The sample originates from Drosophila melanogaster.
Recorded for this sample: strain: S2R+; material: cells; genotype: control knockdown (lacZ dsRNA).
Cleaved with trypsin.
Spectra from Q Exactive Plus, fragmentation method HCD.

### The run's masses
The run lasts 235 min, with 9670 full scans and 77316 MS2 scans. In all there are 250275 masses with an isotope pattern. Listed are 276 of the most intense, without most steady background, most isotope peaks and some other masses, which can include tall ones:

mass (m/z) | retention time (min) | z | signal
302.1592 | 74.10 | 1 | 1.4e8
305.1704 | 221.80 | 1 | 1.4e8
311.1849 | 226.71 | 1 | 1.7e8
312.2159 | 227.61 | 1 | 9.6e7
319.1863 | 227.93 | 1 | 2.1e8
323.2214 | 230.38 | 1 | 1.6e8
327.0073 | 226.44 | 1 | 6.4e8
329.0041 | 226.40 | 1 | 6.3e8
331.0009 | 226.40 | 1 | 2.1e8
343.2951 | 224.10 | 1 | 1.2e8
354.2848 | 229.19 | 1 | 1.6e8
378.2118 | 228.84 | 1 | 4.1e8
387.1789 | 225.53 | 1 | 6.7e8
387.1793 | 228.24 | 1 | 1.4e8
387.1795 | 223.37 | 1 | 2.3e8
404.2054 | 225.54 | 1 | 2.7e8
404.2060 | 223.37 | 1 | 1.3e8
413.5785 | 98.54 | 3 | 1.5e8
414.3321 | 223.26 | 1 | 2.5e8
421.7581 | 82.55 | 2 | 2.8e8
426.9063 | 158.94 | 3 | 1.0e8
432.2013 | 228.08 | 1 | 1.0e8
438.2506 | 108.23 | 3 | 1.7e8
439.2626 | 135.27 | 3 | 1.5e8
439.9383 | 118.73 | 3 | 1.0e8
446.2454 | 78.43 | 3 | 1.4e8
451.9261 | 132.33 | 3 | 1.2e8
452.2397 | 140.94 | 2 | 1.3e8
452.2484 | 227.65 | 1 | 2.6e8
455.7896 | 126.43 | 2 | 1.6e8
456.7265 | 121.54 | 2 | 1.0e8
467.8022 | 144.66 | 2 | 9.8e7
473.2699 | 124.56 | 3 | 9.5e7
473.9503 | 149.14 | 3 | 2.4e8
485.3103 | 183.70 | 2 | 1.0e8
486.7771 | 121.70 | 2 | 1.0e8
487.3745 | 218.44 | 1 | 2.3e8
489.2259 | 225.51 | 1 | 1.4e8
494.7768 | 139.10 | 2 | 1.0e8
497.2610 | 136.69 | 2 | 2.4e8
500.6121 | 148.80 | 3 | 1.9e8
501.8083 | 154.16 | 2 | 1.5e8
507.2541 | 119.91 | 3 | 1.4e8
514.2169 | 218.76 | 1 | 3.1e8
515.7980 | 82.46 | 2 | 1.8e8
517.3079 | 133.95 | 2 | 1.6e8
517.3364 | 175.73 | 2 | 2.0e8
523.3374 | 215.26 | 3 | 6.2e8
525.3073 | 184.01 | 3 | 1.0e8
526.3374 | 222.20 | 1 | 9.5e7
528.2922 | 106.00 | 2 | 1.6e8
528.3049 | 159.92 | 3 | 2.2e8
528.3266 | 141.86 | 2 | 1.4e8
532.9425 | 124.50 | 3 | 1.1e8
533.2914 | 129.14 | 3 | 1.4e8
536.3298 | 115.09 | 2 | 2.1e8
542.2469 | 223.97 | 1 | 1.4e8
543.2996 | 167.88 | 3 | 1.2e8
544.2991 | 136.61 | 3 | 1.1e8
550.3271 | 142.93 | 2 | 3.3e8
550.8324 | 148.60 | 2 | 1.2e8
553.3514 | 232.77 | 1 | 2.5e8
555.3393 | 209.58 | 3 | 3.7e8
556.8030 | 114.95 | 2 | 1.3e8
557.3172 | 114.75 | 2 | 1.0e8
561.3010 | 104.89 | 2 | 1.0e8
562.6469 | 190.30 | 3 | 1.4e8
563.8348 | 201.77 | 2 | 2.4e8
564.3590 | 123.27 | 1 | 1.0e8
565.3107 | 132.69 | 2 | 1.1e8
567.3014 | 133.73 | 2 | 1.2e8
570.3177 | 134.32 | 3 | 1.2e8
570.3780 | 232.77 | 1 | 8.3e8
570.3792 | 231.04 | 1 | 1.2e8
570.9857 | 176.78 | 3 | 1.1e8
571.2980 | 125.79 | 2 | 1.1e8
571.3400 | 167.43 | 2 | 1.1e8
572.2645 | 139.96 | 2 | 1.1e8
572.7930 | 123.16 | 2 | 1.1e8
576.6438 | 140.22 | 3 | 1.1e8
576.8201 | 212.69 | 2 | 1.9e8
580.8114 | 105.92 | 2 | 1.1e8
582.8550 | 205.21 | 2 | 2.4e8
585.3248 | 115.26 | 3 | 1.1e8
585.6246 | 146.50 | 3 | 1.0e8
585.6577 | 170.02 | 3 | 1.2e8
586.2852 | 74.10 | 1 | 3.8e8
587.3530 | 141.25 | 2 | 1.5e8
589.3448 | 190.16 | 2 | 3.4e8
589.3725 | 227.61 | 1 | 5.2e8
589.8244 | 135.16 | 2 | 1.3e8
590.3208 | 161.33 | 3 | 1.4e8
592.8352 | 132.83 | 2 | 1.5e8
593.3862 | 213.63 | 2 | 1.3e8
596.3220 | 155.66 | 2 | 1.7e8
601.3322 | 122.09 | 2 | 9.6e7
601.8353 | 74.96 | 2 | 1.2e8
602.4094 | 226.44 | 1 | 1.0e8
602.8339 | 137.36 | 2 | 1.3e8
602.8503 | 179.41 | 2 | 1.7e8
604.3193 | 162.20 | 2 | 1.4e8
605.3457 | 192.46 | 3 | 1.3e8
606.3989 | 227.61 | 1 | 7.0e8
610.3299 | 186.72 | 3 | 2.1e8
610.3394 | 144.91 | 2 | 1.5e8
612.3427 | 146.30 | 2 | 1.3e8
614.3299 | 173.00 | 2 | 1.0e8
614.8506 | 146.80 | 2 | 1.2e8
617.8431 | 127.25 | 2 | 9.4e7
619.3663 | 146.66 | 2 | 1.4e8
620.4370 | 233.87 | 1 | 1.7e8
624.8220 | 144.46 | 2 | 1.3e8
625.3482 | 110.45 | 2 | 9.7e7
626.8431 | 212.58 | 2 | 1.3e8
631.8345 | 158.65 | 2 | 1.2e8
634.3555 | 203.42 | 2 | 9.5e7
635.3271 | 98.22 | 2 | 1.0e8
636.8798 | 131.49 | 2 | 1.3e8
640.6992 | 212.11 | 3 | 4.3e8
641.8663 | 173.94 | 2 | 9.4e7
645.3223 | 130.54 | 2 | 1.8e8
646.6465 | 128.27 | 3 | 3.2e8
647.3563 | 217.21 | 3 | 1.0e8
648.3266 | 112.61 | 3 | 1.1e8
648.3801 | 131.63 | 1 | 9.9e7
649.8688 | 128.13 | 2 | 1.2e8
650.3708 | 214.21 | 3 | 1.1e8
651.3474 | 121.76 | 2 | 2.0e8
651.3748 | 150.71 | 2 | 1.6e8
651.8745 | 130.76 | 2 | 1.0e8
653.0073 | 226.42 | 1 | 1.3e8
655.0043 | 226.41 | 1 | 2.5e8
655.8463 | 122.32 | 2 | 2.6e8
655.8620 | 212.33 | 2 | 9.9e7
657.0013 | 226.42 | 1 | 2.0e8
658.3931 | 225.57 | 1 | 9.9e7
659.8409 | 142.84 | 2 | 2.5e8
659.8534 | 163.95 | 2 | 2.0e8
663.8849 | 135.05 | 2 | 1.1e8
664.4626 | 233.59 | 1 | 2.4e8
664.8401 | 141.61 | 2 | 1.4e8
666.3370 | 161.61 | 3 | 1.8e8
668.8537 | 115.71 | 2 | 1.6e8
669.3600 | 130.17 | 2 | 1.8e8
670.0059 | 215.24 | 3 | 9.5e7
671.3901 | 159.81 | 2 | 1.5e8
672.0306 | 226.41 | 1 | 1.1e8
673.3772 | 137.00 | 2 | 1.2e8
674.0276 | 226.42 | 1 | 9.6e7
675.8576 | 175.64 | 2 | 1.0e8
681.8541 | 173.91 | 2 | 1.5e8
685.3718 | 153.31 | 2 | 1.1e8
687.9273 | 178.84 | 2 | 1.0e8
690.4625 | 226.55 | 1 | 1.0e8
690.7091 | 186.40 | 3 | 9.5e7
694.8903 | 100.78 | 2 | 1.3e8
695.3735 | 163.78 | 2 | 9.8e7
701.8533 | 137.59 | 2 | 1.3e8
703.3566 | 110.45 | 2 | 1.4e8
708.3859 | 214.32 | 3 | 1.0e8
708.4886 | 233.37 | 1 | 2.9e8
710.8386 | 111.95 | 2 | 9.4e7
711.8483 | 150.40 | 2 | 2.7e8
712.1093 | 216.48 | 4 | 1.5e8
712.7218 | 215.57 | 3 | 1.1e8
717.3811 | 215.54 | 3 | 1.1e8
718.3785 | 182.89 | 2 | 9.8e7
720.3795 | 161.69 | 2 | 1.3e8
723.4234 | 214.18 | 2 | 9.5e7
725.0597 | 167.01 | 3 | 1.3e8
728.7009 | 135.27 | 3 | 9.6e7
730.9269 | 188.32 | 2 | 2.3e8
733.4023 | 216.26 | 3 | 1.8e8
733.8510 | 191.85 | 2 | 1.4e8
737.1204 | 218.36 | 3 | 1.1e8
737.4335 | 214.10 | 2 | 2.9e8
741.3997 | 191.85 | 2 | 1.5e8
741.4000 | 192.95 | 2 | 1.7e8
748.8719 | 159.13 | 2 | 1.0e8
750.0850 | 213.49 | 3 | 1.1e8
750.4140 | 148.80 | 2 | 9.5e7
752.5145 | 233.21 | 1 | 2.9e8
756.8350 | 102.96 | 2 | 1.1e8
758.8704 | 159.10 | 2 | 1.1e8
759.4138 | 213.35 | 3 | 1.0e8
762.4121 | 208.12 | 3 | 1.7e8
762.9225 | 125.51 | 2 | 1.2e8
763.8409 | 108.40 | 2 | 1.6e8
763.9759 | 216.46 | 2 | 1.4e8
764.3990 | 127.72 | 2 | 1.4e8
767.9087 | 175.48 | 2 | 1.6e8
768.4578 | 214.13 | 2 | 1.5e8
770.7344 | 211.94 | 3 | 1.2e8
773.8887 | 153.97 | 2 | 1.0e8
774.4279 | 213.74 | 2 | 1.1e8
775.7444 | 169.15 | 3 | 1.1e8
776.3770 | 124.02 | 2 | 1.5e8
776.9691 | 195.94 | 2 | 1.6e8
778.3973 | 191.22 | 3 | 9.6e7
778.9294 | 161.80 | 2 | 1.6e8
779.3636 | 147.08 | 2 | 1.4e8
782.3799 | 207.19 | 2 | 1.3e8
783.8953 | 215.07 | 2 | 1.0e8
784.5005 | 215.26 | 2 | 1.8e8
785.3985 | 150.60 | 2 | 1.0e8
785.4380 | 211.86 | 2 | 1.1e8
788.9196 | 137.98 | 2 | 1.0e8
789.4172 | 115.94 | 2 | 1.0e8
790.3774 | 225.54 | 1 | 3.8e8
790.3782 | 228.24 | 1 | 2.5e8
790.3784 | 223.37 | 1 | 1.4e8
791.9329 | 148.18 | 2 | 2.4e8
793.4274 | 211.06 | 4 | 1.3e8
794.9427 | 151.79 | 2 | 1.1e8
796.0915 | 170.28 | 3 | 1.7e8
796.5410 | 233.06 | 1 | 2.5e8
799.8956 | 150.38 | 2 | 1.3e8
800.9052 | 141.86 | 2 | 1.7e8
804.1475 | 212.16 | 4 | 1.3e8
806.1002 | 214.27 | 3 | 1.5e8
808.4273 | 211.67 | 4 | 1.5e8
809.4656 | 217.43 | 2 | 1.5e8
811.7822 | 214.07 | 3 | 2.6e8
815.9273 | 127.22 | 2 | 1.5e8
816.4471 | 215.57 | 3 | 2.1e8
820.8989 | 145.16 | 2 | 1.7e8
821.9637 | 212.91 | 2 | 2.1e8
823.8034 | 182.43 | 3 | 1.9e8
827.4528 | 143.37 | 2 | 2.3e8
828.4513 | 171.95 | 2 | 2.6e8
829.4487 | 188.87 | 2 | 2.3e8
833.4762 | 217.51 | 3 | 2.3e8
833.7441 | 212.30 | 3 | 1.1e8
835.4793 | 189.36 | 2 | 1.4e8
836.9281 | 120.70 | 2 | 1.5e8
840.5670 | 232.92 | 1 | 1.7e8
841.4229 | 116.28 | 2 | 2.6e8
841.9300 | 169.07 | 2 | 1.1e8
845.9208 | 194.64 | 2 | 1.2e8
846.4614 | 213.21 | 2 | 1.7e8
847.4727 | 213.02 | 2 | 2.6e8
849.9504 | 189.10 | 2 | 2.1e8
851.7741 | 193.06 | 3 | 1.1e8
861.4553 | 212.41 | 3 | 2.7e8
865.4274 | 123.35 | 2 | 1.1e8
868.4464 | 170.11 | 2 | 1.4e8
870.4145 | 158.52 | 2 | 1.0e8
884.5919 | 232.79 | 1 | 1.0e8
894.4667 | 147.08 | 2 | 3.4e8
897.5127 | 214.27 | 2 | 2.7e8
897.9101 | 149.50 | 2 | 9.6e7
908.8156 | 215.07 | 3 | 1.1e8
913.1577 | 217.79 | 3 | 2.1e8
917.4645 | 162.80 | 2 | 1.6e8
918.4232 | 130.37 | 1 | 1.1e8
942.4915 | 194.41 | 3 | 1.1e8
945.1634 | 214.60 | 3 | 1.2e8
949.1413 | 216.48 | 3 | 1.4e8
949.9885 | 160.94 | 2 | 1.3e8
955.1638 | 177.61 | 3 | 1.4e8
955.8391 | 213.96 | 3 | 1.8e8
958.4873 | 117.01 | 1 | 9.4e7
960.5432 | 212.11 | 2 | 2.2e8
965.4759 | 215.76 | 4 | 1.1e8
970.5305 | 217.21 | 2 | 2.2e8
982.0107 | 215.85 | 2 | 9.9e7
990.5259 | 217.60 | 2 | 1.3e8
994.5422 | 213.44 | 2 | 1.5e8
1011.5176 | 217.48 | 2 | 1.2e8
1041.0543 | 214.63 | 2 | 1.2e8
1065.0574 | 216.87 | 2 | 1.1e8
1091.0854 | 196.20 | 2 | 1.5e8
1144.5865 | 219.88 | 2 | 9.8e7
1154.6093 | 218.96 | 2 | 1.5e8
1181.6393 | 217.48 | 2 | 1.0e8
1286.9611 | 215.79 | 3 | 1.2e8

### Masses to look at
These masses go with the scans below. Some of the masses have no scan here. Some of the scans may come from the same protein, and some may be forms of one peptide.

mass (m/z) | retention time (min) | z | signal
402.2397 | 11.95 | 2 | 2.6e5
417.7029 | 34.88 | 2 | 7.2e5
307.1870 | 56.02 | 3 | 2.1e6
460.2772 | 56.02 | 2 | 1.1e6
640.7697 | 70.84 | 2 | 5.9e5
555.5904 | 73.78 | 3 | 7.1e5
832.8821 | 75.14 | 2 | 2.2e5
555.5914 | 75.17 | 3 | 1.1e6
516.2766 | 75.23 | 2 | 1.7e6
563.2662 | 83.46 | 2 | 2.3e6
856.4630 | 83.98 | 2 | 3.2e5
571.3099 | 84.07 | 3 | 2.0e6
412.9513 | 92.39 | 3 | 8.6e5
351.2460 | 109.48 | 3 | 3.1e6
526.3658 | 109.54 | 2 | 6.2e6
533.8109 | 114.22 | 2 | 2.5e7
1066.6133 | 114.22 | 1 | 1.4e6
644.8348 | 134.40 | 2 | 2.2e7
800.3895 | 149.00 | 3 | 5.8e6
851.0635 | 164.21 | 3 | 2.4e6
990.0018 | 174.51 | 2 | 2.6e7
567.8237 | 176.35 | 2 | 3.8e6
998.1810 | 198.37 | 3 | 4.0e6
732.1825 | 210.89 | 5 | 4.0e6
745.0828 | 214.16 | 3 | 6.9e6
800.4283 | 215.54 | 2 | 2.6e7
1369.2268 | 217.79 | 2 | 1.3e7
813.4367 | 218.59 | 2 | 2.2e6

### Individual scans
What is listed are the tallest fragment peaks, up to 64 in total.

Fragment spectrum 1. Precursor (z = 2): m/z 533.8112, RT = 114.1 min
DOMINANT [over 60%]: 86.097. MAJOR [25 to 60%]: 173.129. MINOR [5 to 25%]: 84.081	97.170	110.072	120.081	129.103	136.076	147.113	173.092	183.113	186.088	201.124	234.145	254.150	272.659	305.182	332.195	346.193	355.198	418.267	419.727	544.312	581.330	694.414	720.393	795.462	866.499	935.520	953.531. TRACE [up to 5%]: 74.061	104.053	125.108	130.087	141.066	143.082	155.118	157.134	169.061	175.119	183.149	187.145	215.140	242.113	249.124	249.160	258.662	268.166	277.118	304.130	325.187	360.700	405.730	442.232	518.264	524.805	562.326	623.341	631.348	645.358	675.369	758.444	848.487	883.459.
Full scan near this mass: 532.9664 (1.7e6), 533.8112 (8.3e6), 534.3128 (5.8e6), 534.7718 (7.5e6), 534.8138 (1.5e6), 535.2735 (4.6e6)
Labelled peaks: 147.113 y1 +K, 234.145 y2 +S, 305.182 y3 +A, 418.267 y4 +L, 581.330 y5 +Y, 694.414 y6 +L, 795.462 y7 +T, 866.499 y8 +A, 953.531 y9 +S, 201.124 b2 +LS, 129.103 y1-H2O, 130.087 y1-NH3, 848.487 y8-H2O, 935.520 y9-H2O, 183.113 b2-H2O, 254.150 b3-H2O, 355.198 b4-H2O, 631.348 b6-H2O, 173.129 a2, 524.805 precursor-H2O++, 173.092 internal AT, 187.145 internal TL-CO, 215.140 internal TL, 74.061 immonium T, 84.081 immonium K-NH3, 86.097 immonium L/I, 136.076 immonium Y
Ranking:
1) LSATLYLASK 0.99
Source protein: Endoribonuclease Dcr-2 (Dcr-2, A1ZAW0)

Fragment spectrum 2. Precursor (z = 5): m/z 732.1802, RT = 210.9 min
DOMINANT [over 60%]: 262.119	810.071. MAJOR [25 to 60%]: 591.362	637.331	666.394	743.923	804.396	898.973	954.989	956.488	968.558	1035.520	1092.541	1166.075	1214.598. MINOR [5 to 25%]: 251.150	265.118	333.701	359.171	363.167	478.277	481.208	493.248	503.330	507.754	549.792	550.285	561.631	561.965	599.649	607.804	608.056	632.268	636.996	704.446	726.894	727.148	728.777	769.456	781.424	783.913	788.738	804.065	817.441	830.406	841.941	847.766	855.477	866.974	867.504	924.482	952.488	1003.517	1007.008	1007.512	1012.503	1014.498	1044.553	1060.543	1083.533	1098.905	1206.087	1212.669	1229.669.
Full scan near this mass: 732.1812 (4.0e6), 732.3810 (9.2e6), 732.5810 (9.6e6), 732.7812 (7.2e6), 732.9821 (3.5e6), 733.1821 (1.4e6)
Labelled peaks: 503.330 y4, 666.394 y5 +Y, 333.701 y5++, 781.424 y6 +D, 743.923 y12++, 817.441 y13++ +M(+15.99), 898.973 y14++ +Y, 599.649 y14+++, 956.488 y15++ +D, 1007.008 y16++ +T, 1035.520 y17++ +G, 1092.541 y18++ +N, 1166.075 y19++ +F, 1214.598 y20++ +P, 810.071 y20+++, 847.766 y21+++ +L, 1044.553 y26+++, 1098.905 y27+++ +Y, 262.119 b2 +FN, 363.167 b3 +T, 1229.669 b10, 1012.503 b17++, 866.974 y14-CH4SO++, 924.482 y15-CH4SO++, 1003.517 y17-CH4SO++, 1060.543 y18-CH4SO++, 1083.533 y18-H2O++, 1206.087 y20-NH3++, 493.248 b8-H2O++, 549.792 b9-H2O++, 550.285 b9-NH3++, 728.777 precursor-NH3^5, 251.150 internal LH, 265.118 internal TY, 359.171 internal PFN, 478.277 internal LNLH, 632.268 internal PFNGTD, 1007.512 y16++ iso1
Ranking:
1) FNTYLNLHLLPFNGTDYM(+15.99)PRPLEIDYSLKR 0.99
Source protein: Endoribonuclease Dcr-2 (Dcr-2, A1ZAW0)

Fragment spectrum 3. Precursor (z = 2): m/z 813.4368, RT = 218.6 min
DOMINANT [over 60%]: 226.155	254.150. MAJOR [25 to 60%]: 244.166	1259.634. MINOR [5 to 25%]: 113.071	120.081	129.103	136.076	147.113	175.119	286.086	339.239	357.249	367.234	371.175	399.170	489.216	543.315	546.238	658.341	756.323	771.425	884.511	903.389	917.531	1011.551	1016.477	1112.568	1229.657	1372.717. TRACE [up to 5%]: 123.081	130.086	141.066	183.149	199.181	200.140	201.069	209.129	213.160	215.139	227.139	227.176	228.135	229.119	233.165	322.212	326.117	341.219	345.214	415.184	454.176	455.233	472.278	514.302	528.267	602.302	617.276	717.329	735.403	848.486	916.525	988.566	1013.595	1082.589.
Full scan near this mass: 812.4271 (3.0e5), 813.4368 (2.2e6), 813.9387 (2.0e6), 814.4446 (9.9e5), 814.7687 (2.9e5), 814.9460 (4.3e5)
Labelled peaks: 147.113 y1 +K, 244.166 y2 +P, 357.249 y3 +I, 472.278 y4 +D, 543.315 y5 +A, 658.341 y6 +D, 771.425 y7 +I, 884.511 y8 +L, 1112.568 y9 +C(+125.05), 1259.634 y10 +F, 1372.717 y11 +L, 141.066 b1 +(+26.02)-N, 254.150 b2 +L, 367.234 b3 +L, 514.302 b4 +F, 129.103 y1-H2O, 130.086 y1-NH3, 227.139 y2-NH3, 113.071 a1, 226.155 a2, 339.239 a3, 199.181 internal LL-CO, 227.176 internal LL, 229.119 internal ID, 415.184 internal IDAD, 455.233 internal C(+125.05)LI, 489.216 internal LFC(+125.05), 602.302 internal LLFC(+125.05), 120.081 immonium F
Ranking:
1) (+26.02)-NLLFC(+125.05)LIDADIPK 0.90
Source protein: Endoribonuclease Dcr-2 (Dcr-2, A1ZAW0)

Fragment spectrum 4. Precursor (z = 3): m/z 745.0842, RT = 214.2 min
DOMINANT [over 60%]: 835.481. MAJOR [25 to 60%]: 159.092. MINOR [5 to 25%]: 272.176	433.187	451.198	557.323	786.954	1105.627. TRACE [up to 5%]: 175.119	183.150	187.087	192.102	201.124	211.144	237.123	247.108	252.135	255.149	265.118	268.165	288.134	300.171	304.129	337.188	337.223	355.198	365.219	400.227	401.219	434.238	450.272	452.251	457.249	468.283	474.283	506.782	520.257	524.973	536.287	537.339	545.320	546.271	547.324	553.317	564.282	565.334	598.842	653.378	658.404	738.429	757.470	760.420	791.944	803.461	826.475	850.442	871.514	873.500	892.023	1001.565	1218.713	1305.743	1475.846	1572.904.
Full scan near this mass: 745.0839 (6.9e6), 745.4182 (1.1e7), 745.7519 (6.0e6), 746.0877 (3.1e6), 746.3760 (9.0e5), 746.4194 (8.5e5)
Labelled peaks: 175.119 y1 +R, 474.283 y3 +LW, 545.320 y4 +A, 658.404 y5 +L, 757.470 y6 +V, 871.514 y7 +N, 1105.627 y9 +PH, 553.317 y9++, 1218.713 y10 +L, 1305.743 y11 +S, 653.378 y11++, 1475.846 y13 +GI, 738.429 y13++, 1572.904 y14 +P, 786.954 y14++, 835.481 y15++ +P, 892.023 y16++ +L, 265.118 b2 +YT, 451.198 b3 +W, 564.282 b4 +L, 826.475 y15-H2O++, 247.108 b2-H2O, 433.187 b3-H2O, 546.271 b4-H2O, 237.123 a2, 536.287 a4, 183.150 internal LP-CO, 201.124 internal IS, 211.144 internal LP, 252.135 internal PPG, 268.165 internal PGI, 272.176 internal WL-CO, 288.134 internal TW, 300.171 internal WL, 355.198 internal PGIS, 365.219 internal LPPG, 401.219 internal TWL, 452.251 internal PPGIS, 468.283 internal PGISL, 565.334 internal PPGISL, 159.092 immonium W
Ranking:
1) YTWLPPGISLPHNVLALWR 0.99
Source protein: Endoribonuclease Dcr-2 (Dcr-2, A1ZAW0)

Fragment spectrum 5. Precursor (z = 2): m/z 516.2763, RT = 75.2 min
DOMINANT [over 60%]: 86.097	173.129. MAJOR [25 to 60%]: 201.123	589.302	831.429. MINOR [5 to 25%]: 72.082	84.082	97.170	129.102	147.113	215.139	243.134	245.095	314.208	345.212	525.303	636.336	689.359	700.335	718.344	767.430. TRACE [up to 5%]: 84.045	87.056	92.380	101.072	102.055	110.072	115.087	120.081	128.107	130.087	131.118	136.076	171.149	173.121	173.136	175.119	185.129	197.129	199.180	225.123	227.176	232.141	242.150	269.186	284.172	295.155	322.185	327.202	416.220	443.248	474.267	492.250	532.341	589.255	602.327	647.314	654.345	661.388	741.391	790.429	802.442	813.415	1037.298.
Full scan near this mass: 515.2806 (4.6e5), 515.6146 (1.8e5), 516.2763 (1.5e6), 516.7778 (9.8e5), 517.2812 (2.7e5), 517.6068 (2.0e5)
Labelled peaks: 147.113 y1 +K, 345.212 y3 +PT, 492.250 y4 +M(+15.99), 589.302 y5 +P, 295.155 y5++, 718.344 y6 +E, 831.429 y7 +L, 416.220 y7++, 201.123 b2 +SL, 314.208 b3 +L, 443.248 b4 +E, 129.102 y1-H2O, 130.087 y1-NH3, 327.202 y3-H2O, 525.303 y5-CH4SO, 654.345 y6-CH4SO, 700.335 y6-H2O, 767.430 y7-CH4SO, 813.415 y7-H2O, 173.129 a2, 199.180 internal LL-CO, 215.139 internal LE-CO, 225.123 internal LE-H2O, 227.176 internal LL, 243.134 internal LE, 245.095 internal PM(+15.99), 84.045 immonium E-H2O, 84.082 immonium K-NH3, 86.097 immonium L/I, 102.055 immonium E
Ranking:
1) SLLEPM(+15.99)PTK 0.99
Source protein: Endoribonuclease Dcr-2 (Dcr-2, A1ZAW0)

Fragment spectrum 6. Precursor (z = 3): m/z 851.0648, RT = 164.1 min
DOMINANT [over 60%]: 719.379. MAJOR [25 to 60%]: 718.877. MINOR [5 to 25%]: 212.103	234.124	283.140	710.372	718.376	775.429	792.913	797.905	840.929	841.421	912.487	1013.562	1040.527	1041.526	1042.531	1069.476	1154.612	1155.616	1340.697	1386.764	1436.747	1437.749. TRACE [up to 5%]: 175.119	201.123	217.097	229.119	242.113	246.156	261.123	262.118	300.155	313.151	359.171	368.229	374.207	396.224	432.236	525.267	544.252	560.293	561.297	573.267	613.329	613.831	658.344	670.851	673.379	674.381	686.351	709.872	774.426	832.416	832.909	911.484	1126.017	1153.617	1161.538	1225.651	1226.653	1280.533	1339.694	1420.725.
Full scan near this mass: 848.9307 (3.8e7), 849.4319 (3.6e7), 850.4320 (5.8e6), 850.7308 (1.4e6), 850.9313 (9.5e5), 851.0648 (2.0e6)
Labelled peaks: 175.119 y1 +R, 1280.533 y10, 1069.476 y18++, 1126.017 y19++ +L, 1161.538 y20++ +A, 229.119 b2 +DL, 300.155 b3 +A, 201.123 a2
Ranking:
1) DLALGDEESLVKGNC(+125.05)SDINYNR at M+1 0.60
Source protein: Endoribonuclease Dcr-2 (Dcr-2, A1ZAW0), if the peptide is right

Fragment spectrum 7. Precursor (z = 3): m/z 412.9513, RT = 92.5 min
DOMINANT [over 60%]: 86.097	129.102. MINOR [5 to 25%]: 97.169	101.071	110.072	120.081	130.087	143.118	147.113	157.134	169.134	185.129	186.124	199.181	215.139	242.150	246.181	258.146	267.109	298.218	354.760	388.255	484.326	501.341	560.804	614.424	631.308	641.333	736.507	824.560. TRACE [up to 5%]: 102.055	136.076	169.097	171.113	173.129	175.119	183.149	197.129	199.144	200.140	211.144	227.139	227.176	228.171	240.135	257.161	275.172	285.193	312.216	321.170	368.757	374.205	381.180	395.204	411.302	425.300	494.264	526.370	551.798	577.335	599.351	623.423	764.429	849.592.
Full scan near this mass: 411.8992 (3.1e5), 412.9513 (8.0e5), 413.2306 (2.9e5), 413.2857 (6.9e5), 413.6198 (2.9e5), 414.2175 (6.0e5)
Labelled peaks: 147.113 y1 +K, 275.172 y2 +Q, 388.255 y3 +L, 501.341 y4 +I, 614.424 y5 +L, 824.560 y7 +PL, 526.370 y9++ +VK, 186.124 b2 +GK, 285.193 b3 +V, 623.423 b6 +KPL, 312.216 b6++, 736.507 b7 +L, 368.757 b7++, 849.592 b8 +I, 425.300 b8++, 129.102 y1-H2O, 130.087 y1-NH3, 257.161 y2-H2O, 258.146 y2-NH3, 169.097 b2-NH3, 183.149 internal PL-CO, 199.181 internal LL-CO, 211.144 internal PL, 227.176 internal LL, 228.171 internal KV, 242.150 internal LQ, 86.097 immonium L/I, 101.071 immonium Q
Ranking:
1) GKVKPLLILQK 0.99
Source protein: Endoribonuclease Dcr-2 (Dcr-2, A1ZAW0)

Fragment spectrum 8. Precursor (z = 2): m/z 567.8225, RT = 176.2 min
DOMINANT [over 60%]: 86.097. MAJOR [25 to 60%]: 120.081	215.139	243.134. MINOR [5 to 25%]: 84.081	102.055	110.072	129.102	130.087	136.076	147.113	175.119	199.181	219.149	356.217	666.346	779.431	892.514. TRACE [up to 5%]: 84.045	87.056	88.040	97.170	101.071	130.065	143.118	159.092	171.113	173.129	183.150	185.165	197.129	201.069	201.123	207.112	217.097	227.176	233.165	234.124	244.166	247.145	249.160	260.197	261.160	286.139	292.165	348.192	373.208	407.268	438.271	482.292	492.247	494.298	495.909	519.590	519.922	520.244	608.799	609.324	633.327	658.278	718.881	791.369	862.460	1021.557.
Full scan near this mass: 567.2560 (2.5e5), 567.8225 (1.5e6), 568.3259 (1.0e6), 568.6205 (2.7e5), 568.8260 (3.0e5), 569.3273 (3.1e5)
Labelled peaks: 147.113 y1 +K, 260.197 y2 +L, 407.268 y3 +F, 494.298 y4 +S, 609.324 y5 +D, 666.346 y6 +G, 779.431 y7 +L, 892.514 y8 +I, 1021.557 y9 +E, 243.134 b2 +LE, 356.217 b3 +I, 129.102 y1-H2O, 130.087 y1-NH3, 215.139 a2, 143.118 internal LG-CO, 171.113 internal LG, 199.181 internal IL-CO, 227.176 internal IL, 233.165 internal FL-CO, 261.160 internal FL, 286.139 internal LGD, 348.192 internal SFL, 84.045 immonium E-H2O, 84.081 immonium K-NH3, 86.097 immonium L/I, 88.040 immonium D, 102.055 immonium E, 120.081 immonium F
Ranking:
1) LEILGDSFLK 0.99
Source protein: Endoribonuclease Dcr-2 (Dcr-2, A1ZAW0)

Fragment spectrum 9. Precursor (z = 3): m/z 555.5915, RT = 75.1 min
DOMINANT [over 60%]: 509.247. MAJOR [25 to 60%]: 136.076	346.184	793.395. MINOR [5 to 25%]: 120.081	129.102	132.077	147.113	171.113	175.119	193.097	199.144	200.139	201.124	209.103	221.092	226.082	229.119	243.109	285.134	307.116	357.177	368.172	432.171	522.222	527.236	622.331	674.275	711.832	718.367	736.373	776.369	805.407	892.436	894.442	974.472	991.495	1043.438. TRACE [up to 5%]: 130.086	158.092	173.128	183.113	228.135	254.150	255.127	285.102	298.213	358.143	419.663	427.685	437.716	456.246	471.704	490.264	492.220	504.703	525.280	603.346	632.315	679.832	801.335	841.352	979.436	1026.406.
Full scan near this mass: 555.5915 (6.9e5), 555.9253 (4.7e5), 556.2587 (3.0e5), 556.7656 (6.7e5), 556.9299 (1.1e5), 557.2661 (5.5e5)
Labelled peaks: 175.119 y1 +R, 346.184 y3 +GN, 509.247 y4 +Y, 255.127 y4++, 622.331 y5 +I, 736.373 y6 +N, 793.395 y7 +G, 894.442 y8 +T, 991.495 y9 +P, 711.832 y12++ +FHM(+15.99), 243.109 b2 +NQ, 527.236 b4 +FH, 674.275 b5 +M(+15.99), 1043.438 b9, 522.222 b9++, 158.092 y1-NH3, 492.220 y4-NH3, 776.369 y7-NH3, 974.472 y9-NH3, 679.832 y12-CH4SO++, 226.082 b2-NH3, 427.685 b7-H2O++, 979.436 b9-CH4SO, 1026.406 b9-NH3, 193.097 internal YG-CO, 200.139 internal NI-CO, 221.092 internal YG, 228.135 internal NI, 285.102 internal HM(+15.99), 285.134 internal FH, 432.171 internal FHM(+15.99), 120.081 immonium F, 136.076 immonium Y
Ranking:
1) NQFHM(+15.99)PTGNIYGNR 0.99
Source protein: Endoribonuclease Dcr-2 (Dcr-2, A1ZAW0)

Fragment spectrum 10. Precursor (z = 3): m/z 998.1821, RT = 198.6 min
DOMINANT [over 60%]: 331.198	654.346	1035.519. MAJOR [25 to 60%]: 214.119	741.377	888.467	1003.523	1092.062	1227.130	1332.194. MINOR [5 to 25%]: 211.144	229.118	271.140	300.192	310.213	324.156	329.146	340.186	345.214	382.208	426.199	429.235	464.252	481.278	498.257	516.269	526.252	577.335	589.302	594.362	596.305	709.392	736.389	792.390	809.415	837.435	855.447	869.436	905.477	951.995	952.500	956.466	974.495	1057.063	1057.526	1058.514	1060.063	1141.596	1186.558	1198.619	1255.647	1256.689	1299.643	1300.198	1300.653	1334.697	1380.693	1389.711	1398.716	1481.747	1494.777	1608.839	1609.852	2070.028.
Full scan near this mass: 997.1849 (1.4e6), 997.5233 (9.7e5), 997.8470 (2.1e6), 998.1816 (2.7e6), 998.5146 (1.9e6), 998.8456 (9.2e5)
Labelled peaks: 345.214 y3 +PTK, 589.302 y5 +PM(+15.99), 1256.689 y11, 2070.028 y18, 1035.519 y18++, 1092.062 y19++ +I, 1141.596 y20++ +V, 1198.619 y21++ +N, 1227.130 y22++ +G, 1332.194 y24++ +PL, 888.467 y24+++, 1389.711 y25++ +D, 214.119 b2 +NV, 329.146 b3 +D, 426.199 b4 +P, 596.305 b6 +LG, 809.415 b8 +NV, 654.346 y6-CH4SO, 464.252 y8-NH3++, 1609.852 y14-H2O, 1003.523 y18-CH4SO++, 1060.063 y19-CH4SO++, 1300.198 y24-CH4SO++, 1380.693 y25-H2O++, 792.390 b8-NH3, 905.477 b9-NH3, 211.144 internal PL, 229.118 internal DI, 271.140 internal GNV, 310.213 internal VIP, 340.186 internal LEP, 382.208 internal PLGN, 481.278 internal PLGNV, 594.362 internal PLGNVI
Ranking:
1) NVDPLGNVIPTEDIEEPKSLLEPM(+15.99)PTK at M+1 0.90
Source protein: Endoribonuclease Dcr-2 (Dcr-2, A1ZAW0)

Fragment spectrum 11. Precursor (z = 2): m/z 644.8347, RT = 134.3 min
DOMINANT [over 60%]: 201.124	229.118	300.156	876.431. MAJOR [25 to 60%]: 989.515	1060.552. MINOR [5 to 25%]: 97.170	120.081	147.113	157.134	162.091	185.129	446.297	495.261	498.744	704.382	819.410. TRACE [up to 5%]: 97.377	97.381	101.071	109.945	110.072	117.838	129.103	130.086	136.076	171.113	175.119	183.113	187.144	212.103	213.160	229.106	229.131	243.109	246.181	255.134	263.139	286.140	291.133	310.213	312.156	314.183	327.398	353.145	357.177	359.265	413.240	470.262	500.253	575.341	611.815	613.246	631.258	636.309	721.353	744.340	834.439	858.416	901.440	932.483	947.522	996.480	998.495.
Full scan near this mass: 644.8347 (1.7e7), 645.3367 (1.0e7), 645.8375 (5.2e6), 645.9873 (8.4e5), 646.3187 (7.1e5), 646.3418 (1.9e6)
Labelled peaks: 147.113 y1 +K, 246.181 y2 +V, 359.265 y3 +L, 446.297 y4 +S, 575.341 y5 +E, 704.382 y6 +E, 819.410 y7 +D, 876.431 y8 +G, 989.515 y9 +L, 495.261 y9++, 1060.552 y10 +A, 229.118 b2 +DL, 300.156 b3 +A, 413.240 b4 +L, 470.262 b5 +G, 129.103 y1-H2O, 130.086 y1-NH3, 858.416 y8-H2O, 201.124 a2, 157.134 internal LA-CO, 171.113 internal LG, 185.129 internal LA, 213.160 internal LV, 286.140 internal LGD, 357.177 internal ALGD
Ranking:
1) DLALGDEESLVK 0.99
Source protein: Endoribonuclease Dcr-2 (Dcr-2, A1ZAW0)
Likely interfering peptide: AGNVLLTMEGGVK, 2+, precursor 644.85. Ions: 243.109 b3, 721.353 y7, 834.439 y8, 947.522 y9

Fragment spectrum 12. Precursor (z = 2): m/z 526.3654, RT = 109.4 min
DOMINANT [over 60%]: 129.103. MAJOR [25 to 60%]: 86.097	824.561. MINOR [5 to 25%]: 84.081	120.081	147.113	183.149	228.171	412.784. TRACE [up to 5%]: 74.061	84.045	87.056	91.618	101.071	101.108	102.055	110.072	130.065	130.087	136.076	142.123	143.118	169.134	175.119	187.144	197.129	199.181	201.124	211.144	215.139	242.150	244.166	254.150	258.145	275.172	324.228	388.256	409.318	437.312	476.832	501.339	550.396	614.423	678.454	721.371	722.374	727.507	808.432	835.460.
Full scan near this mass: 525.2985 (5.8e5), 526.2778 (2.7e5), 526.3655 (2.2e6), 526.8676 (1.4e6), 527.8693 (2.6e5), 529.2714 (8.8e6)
Against scan 7, the neutral mass is about 185.12 Da lighter. The peaks in common include scan 7's y1, y2, y3, y4, y5 and y7.
Labelled peaks: 147.113 y1 +K, 275.172 y2 +Q, 388.256 y3 +L, 501.339 y4 +I, 614.423 y5 +L, 727.507 y6 +L, 824.561 y7 +P, 412.784 y7++, 476.832 y8++ +K, 228.171 b2 +VK, 129.103 y1-H2O, 130.087 y1-NH3, 258.145 y2-NH3, 211.144 b2-NH3, 324.228 b6-NH3++, 242.150 internal LQ, 437.312 internal PLLI, 550.396 internal PLLIL, 678.454 internal PLLILQ, 84.045 immonium Q-NH3, 84.081 immonium K-NH3, 86.097 immonium L/I, 101.071 immonium Q, 101.108 immonium K
Ranking:
1) VKPLLILQK 0.99
Source protein: Endoribonuclease Dcr-2 (Dcr-2, A1ZAW0)

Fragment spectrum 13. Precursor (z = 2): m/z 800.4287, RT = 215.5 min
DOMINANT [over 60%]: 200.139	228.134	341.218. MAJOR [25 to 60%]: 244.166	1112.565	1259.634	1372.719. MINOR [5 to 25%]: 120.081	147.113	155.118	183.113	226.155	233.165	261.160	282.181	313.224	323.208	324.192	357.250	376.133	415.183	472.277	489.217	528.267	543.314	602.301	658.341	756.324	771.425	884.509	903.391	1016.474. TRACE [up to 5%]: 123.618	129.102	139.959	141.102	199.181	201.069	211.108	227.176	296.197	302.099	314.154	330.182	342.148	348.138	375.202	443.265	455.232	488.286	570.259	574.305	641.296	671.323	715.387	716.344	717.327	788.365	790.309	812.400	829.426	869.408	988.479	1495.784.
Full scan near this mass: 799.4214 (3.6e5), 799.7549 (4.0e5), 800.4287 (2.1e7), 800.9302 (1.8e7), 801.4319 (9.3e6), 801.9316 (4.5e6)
Compared with scan 3, this peptide measures about 26.02 Da lighter. Recurring here: that scan's y4, y5, y6, y7, y8, y9, y10 and y11. Moved by the same mass: scan 3's b2 to 228.134, b3 to 341.218, b4 to 488.286.
Labelled peaks: 147.113 y1 +K, 244.166 y2 +P, 357.250 y3 +I, 472.277 y4 +D, 543.314 y5 +A, 658.341 y6 +D, 771.425 y7 +I, 884.509 y8 +L, 1112.565 y9 +C(+125.05), 1259.634 y10 +F, 1372.719 y11 +L, 228.134 b2 +NL, 341.218 b3 +L, 488.286 b4 +F, 716.344 b5 +C(+125.05), 829.426 b6 +L, 129.102 y1-H2O, 226.155 y2-H2O, 211.108 b2-NH3, 323.208 b3-H2O, 324.192 b3-NH3, 812.400 b6-NH3, 200.139 a2, 313.224 a3, 199.181 internal LL-CO, 227.176 internal LL, 233.165 internal LF-CO, 261.160 internal LF, 302.099 internal DAD, 314.154 internal C(+125.05)L-CO, 342.148 internal C(+125.05)L, 348.138 internal FC(+125.05)-CO, 376.133 internal FC(+125.05), 415.183 internal IDAD, 455.232 internal C(+125.05)LI, 489.217 internal LFC(+125.05), 570.259 internal C(+125.05)LID, 602.301 internal LLFC(+125.05), 120.081 immonium F
Ranking:
1) NLLFC(+125.05)LIDADIPK 0.99
Source protein: Endoribonuclease Dcr-2 (Dcr-2, A1ZAW0)

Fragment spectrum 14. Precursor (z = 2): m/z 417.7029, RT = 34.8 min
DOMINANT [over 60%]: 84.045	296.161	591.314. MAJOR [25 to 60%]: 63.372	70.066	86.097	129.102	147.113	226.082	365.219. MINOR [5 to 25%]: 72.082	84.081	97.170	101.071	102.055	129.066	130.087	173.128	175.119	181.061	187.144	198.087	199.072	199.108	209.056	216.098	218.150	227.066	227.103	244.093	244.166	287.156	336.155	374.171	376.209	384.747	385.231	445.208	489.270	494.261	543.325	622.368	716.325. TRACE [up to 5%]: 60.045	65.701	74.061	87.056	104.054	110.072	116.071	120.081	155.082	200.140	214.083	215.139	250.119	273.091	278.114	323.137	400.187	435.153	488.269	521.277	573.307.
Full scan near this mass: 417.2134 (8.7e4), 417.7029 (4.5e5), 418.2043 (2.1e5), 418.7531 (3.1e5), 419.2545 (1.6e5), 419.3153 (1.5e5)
Labelled peaks: 147.113 y1 +K, 218.150 y2 +A, 365.219 y3 +F, 494.261 y4 +E, 591.314 y5 +P, 296.161 y5++, 244.093 b2 +EN, 129.102 y1-H2O, 130.087 y1-NH3, 200.140 y2-H2O, 573.307 y5-H2O, 287.156 y5-H2O++, 226.082 b2-H2O, 227.066 b2-NH3, 323.137 b3-H2O, 102.055 a1, 216.098 a2, 199.108 internal PE-CO, 227.103 internal PE, 374.171 internal PEF, 445.208 internal PEFA, 70.066 immonium P, 84.045 immonium E-H2O, 84.081 immonium K-NH3, 87.056 immonium N, 120.081 immonium F
Ranking:
1) ENPEFAK 0.99
Source protein: Endoribonuclease Dcr-2 (Dcr-2, A1ZAW0)

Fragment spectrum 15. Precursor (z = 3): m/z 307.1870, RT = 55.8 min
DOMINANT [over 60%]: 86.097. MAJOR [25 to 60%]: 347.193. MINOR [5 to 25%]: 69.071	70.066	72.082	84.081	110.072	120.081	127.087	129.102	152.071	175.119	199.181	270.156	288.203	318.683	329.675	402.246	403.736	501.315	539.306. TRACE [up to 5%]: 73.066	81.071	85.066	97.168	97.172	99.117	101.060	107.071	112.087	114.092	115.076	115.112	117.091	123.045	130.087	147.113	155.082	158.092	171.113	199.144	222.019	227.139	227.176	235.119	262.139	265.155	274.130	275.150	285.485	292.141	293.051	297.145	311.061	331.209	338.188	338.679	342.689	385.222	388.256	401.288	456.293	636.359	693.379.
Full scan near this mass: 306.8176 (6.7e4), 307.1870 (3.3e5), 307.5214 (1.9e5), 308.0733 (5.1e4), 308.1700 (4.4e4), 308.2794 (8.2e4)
Labelled peaks: 175.119 y1 +R, 288.203 y2 +L, 402.246 y3 +N, 539.306 y4 +H, 270.156 y4++, 636.359 y5 +P, 318.683 y5++, 693.379 y6 +G, 347.193 y6++, 403.736 y7++ +I, 227.176 b2 +II, 158.092 y1-NH3, 385.222 y3-NH3, 338.679 y6-NH3++, 199.181 a2, 127.087 internal GP-CO, 155.082 internal GP, 171.113 internal IG, 235.119 internal PH, 292.141 internal GPH, 70.066 immonium P, 86.097 immonium L/I, 110.072 immonium H, 112.087 immonium R-NH3
Ranking:
1) IIGPHNLR 0.99
Source protein: Endoribonuclease Dcr-2 (Dcr-2, A1ZAW0)

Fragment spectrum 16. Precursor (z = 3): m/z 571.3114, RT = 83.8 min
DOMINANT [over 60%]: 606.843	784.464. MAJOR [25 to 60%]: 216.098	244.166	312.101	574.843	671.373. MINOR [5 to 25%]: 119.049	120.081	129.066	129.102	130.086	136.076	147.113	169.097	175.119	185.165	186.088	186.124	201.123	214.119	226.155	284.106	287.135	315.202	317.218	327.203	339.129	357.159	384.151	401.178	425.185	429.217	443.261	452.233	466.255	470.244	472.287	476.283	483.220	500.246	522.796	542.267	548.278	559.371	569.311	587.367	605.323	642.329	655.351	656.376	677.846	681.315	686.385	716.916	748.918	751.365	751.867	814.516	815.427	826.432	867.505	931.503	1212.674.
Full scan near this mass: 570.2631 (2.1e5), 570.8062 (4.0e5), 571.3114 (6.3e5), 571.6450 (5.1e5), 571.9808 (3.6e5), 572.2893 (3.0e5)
Labelled peaks: 175.119 y1 +R, 472.287 y4 +PTV, 784.464 y7 +PSK, 931.503 y8 +M(+15.99), 466.255 y8++, 522.796 y9++ +L, 1212.674 y11 +PA, 606.843 y11++, 656.376 y12++ +V, 748.918 y14++ +AN, 216.098 b2 +TN, 287.135 b3 +A, 401.178 b4 +N, 500.246 b5 +V, 867.505 y8-CH4SO, 574.843 y11-CH4SO++, 716.916 y14-CH4SO++, 384.151 b4-NH3, 483.220 b5-NH3, 327.203 internal KPT, 429.217 internal PALM(+15.99)
Ranking:
1) TNANVPALM(+15.99)PSKPTVR 0.99
Source protein: Endoribonuclease Dcr-2 (Dcr-2, A1ZAW0)

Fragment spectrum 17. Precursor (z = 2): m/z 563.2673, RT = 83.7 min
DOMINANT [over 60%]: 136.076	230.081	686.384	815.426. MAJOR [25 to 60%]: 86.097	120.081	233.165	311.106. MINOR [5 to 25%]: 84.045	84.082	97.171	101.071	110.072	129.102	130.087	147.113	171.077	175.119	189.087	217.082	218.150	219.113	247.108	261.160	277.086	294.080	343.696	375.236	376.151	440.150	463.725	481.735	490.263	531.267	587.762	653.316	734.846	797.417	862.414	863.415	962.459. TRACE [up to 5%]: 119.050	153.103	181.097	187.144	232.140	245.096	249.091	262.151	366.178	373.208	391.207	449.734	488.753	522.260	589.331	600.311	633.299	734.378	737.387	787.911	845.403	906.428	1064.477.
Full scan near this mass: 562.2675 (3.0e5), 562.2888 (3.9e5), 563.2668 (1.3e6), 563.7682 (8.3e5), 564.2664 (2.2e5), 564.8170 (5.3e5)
Labelled peaks: 175.119 y1 +R, 262.151 y2 +S, 375.236 y3 +L, 490.263 y4 +D, 589.331 y5 +V, 686.384 y6 +P, 343.696 y6++, 815.426 y7 +E, 962.459 y8 +M(+15.99), 481.735 y8++, 311.106 b2 +YM(+15.99), 440.150 b3 +E, 797.417 y7-H2O, 449.734 y8-CH4SO++, 247.108 b2-CH4SO, 376.151 b3-CH4SO, 531.267 precursor-CH4SO++, 249.091 internal M(+15.99)E-CO, 277.086 internal M(+15.99)E, 84.045 immonium E-H2O, 86.097 immonium L/I, 136.076 immonium Y
Ranking:
1) YM(+15.99)EPVDLSR 0.99
Source protein: Endoribonuclease Dcr-2 (Dcr-2, A1ZAW0)

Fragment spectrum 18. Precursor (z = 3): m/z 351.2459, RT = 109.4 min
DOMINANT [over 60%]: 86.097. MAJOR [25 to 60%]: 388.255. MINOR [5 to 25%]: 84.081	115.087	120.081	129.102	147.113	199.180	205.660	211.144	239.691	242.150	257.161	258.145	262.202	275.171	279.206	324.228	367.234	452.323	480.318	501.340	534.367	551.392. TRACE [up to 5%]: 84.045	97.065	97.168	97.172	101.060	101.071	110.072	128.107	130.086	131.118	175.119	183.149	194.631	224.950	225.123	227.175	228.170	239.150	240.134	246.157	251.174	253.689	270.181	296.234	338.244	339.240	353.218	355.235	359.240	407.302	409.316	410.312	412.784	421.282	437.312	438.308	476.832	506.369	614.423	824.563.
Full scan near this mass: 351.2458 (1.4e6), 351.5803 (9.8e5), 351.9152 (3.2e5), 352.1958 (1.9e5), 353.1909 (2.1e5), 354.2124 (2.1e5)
Same neutral mass as scan 12, in a different charge state and at about the same time. Recurring here: that scan's y1, y2, y3, y4, y5, y7, y7++ and y8++.
Labelled peaks: 147.113 y1 +K, 275.171 y2 +Q, 388.255 y3 +L, 194.631 y3++, 501.340 y4 +I, 251.174 y4++, 614.423 y5 +L, 824.563 y7 +PL, 412.784 y7++, 476.832 y8++ +K, 228.170 b2 +VK, 438.308 b4 +PL, 551.392 b5 +L, 129.102 y1-H2O, 130.086 y1-NH3, 257.161 y2-H2O, 258.145 y2-NH3, 211.144 b2-NH3, 421.282 b4-NH3, 534.367 b5-NH3, 324.228 b6-NH3++, 410.312 a4, 199.180 internal LL-CO, 227.175 internal LL, 242.150 internal LQ, 339.240 internal KPL, 355.235 internal ILQ, 437.312 internal PLLI, 452.323 internal KPLL, 84.045 immonium Q-NH3, 84.081 immonium K-NH3, 86.097 immonium L/I, 101.071 immonium Q
Ranking:
1) VKPLLILQK 0.99
Source protein: Endoribonuclease Dcr-2 (Dcr-2, A1ZAW0)

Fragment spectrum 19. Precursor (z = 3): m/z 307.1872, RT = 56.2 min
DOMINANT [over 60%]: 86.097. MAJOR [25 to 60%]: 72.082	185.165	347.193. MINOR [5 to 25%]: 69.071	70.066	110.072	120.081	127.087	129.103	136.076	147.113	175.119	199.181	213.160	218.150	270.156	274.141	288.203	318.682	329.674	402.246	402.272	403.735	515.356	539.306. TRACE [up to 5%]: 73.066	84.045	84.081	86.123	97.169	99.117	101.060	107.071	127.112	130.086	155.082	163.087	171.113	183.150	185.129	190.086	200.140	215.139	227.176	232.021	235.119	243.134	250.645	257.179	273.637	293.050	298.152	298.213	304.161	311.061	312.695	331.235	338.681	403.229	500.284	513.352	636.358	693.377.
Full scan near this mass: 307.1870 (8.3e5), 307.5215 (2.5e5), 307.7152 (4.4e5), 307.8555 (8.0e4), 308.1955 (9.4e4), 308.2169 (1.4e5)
The same precursor as scan 15 and at about the same time. Recurring here: scan 15's y3, y4, y4++, y5, y5++, y6, y6++ and y7++.
Labelled peaks: 175.119 y1 +R, 288.203 y2 +L, 402.246 y3 +N, 539.306 y4 +H, 270.156 y4++, 636.358 y5 +P, 318.682 y5++, 693.377 y6 +G, 347.193 y6++, 403.735 y7++ +I, 227.176 b2 +II, 338.681 y6-NH3++, 199.181 a2, 127.087 internal GP-CO, 155.082 internal GP, 171.113 internal IG, 235.119 internal PH, 70.066 immonium P, 86.097 immonium L/I, 110.072 immonium H
Ranking:
1) IIGPHNLR 0.99
Source protein: Endoribonuclease Dcr-2 (Dcr-2, A1ZAW0)

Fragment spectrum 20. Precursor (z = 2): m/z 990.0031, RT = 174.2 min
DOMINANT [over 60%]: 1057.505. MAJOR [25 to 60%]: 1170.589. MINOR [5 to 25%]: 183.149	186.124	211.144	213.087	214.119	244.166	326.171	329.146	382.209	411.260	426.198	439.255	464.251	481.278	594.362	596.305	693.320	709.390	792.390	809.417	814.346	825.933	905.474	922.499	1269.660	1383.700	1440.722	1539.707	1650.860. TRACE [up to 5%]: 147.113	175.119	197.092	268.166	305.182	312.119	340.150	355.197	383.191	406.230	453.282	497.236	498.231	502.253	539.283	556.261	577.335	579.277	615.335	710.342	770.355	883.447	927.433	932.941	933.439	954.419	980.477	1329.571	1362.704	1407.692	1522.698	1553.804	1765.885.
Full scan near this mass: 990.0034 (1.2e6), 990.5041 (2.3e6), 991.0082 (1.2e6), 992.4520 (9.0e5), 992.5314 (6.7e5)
Labelled peaks: 147.113 y1 +K, 244.166 y2 +P, 502.253 y4 +EE, 615.335 y5 +I, 1057.505 y9, 1170.589 y10 +I, 1269.660 y11 +V, 1383.700 y12 +N, 1440.722 y13 +G, 1553.804 y14 +L, 1650.860 y15 +P, 825.933 y15++, 1765.885 y16 +D, 883.447 y16++, 214.119 b2 +NV, 329.146 b3 +D, 426.198 b4 +P, 539.283 b5 +L, 596.305 b6 +G, 710.342 b7 +N, 809.417 b8 +V, 922.499 b9 +I, 355.197 y3-H2O, 197.092 b2-NH3, 312.119 b3-NH3, 579.277 b6-NH3, 693.320 b7-NH3, 792.390 b8-NH3, 905.474 b9-NH3, 186.124 a2, 183.149 internal PL-CO, 211.144 internal PL, 213.087 internal DP, 268.166 internal PLG, 326.171 internal DPL, 382.209 internal PLGN, 383.191 internal DPLG, 411.260 internal VIPT, 481.278 internal PLGNV, 556.261 internal PTEDI, 594.362 internal PLGNVI
Ranking:
1) NVDPLGNVIPTEDIEEPK 0.99
Source protein: Endoribonuclease Dcr-2 (Dcr-2, A1ZAW0)

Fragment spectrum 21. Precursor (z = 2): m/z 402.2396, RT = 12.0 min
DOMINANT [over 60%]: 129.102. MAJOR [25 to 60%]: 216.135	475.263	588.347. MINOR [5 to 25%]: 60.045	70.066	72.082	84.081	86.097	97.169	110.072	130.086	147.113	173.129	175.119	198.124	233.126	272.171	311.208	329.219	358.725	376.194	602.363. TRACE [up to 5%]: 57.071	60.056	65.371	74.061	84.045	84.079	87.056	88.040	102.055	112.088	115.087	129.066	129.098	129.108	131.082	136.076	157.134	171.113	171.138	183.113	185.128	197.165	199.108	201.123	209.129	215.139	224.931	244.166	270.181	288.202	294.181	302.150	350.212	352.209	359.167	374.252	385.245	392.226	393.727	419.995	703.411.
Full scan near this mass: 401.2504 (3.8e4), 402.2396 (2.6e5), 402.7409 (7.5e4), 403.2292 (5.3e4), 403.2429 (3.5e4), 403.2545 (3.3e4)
Labelled peaks: 175.119 y1 +R, 376.194 y3 +SN, 475.263 y4 +V, 588.347 y5 +L, 358.725 y6++ +K, 216.135 b2 +SK, 329.219 b3 +L, 359.167 y3-NH3, 350.212 y6-NH3++, 198.124 b2-H2O, 199.108 b2-NH3, 311.208 b3-H2O, 60.045 a1, 393.727 precursor-NH3++, 72.082 immonium V, 84.081 immonium K-NH3, 86.097 immonium L/I, 87.056 immonium N, 112.088 immonium R-NH3
Ranking:
1) SKLVSNR 0.90
Source protein: Endoribonuclease Dcr-2 (Dcr-2, A1ZAW0)

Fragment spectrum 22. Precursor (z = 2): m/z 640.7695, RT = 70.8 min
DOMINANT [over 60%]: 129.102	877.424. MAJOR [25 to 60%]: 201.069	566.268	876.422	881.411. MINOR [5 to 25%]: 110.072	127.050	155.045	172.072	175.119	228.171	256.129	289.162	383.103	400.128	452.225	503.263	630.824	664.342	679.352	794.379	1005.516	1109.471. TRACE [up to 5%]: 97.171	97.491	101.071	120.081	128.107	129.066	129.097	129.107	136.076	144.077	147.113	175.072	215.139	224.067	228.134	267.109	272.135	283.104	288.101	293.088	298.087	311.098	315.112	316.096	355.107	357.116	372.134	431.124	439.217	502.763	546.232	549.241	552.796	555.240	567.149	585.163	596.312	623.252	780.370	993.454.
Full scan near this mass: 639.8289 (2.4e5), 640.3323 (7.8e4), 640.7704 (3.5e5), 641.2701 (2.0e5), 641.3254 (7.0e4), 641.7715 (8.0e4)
Labelled peaks: 175.119 y1 +R, 289.162 y2 +N, 452.225 y3 +Y, 566.268 y4 +N, 679.352 y5 +I, 794.379 y6 +D, 881.411 y7 +S, 1109.471 y8 +C(+125.05), 555.240 y8++, 172.072 b2 +GN, 400.128 b3 +C(+125.05), 272.135 y2-NH3, 549.241 y4-NH3, 546.232 y8-H2O++, 155.045 b2-NH3, 383.103 b3-NH3, 585.163 b5-NH3, 144.077 a2, 372.134 a3, 431.124 internal C(+125.05)SD, 136.076 immonium Y
Ranking:
1) GNC(+125.05)SDINYNR 0.99
Source protein: Endoribonuclease Dcr-2 (Dcr-2, A1ZAW0)

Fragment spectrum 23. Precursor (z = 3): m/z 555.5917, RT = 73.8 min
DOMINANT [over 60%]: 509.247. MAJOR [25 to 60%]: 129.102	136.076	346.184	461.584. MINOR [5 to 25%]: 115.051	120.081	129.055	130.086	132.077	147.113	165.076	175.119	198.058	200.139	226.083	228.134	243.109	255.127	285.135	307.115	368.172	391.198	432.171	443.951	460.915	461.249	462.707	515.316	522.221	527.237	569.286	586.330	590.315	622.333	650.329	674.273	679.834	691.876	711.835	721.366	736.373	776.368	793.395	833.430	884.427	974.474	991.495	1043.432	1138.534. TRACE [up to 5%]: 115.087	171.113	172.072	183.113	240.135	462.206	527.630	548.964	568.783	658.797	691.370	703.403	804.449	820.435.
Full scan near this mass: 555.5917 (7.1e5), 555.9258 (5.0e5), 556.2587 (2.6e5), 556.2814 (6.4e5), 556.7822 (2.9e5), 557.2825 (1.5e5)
Same precursor as scan 9. The peaks in common include that scan's y3, y4, y4++, y5, y6, y7, y9 and y12++.
Labelled peaks: 175.119 y1 +R, 346.184 y3 +GN, 509.247 y4 +Y, 255.127 y4++, 622.333 y5 +I, 736.373 y6 +N, 793.395 y7 +G, 991.495 y9 +PT, 1138.534 y10 +M(+15.99), 711.835 y12++ +FH, 243.109 b2 +NQ, 527.237 b4 +FH, 674.273 b5 +M(+15.99), 1043.432 b9, 522.221 b9++, 776.368 y7-NH3, 974.474 y9-NH3, 679.834 y12-CH4SO++, 226.083 b2-NH3, 172.072 internal GN, 200.139 internal NI-CO, 228.134 internal NI, 285.135 internal FH, 391.198 internal NIY, 432.171 internal FHM(+15.99), 120.081 immonium F, 136.076 immonium Y
Ranking:
1) NQFHM(+15.99)PTGNIYGNR 0.99
Source protein: Endoribonuclease Dcr-2 (Dcr-2, A1ZAW0)

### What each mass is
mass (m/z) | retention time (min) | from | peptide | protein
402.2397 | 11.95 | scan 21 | SKLVSNR | Dcr-2
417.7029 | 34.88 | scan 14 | ENPEFAK | Dcr-2
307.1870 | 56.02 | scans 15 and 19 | IIGPHNLR | Dcr-2
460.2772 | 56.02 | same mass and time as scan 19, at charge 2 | IIGPHNLR | Dcr-2
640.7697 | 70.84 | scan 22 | GNC(+125.05)SDINYNR | Dcr-2
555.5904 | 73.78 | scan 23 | NQFHM(+15.99)PTGNIYGNR | Dcr-2
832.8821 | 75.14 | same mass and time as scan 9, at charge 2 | NQFHM(+15.99)PTGNIYGNR | Dcr-2
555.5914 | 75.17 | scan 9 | NQFHM(+15.99)PTGNIYGNR | Dcr-2
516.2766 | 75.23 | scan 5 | SLLEPM(+15.99)PTK | Dcr-2
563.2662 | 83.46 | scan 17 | YM(+15.99)EPVDLSR | Dcr-2
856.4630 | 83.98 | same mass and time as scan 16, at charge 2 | TNANVPALM(+15.99)PSKPTVR | Dcr-2
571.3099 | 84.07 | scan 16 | TNANVPALM(+15.99)PSKPTVR | Dcr-2
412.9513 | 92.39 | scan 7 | GKVKPLLILQK | Dcr-2
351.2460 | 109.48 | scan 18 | VKPLLILQK | Dcr-2
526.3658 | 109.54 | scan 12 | VKPLLILQK | Dcr-2
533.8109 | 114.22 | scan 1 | LSATLYLASK | Dcr-2
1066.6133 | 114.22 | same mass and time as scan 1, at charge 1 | LSATLYLASK | Dcr-2
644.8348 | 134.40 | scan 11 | DLALGDEESLVK | Dcr-2
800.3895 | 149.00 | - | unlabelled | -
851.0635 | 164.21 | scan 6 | DLALGDEESLVKGNC(+125.05)SDINYNR at M+1 (uncertain) | Dcr-2, if the peptide is right
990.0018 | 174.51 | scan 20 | NVDPLGNVIPTEDIEEPK | Dcr-2
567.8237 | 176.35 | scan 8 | LEILGDSFLK | Dcr-2
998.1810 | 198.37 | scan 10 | NVDPLGNVIPTEDIEEPKSLLEPM(+15.99)PTK at M+1 | Dcr-2
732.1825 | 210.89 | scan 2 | FNTYLNLHLLPFNGTDYM(+15.99)PRPLEIDYSLKR | Dcr-2
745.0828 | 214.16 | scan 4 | YTWLPPGISLPHNVLALWR | Dcr-2
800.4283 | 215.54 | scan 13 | NLLFC(+125.05)LIDADIPK | Dcr-2
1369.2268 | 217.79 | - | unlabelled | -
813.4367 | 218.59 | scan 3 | (+26.02)-NLLFC(+125.05)LIDADIPK | Dcr-2

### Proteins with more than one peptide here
- Scans 1, 2, 3, 4, 5, 7, 8, 9, 10, 11, 12, 13, 14, 15, 16, 17, 18, 19, 20, 21, 22 and 23: 18 peptides of Endoribonuclease Dcr-2 (Dcr-2, A1ZAW0). These scans cover residues 1012-1068, 1089-1097, 1135-1148, 1153-1179, 1212-1231, 1245-1264 and 1275-1330 of its 1722 residues. Scan 6 may belong here too.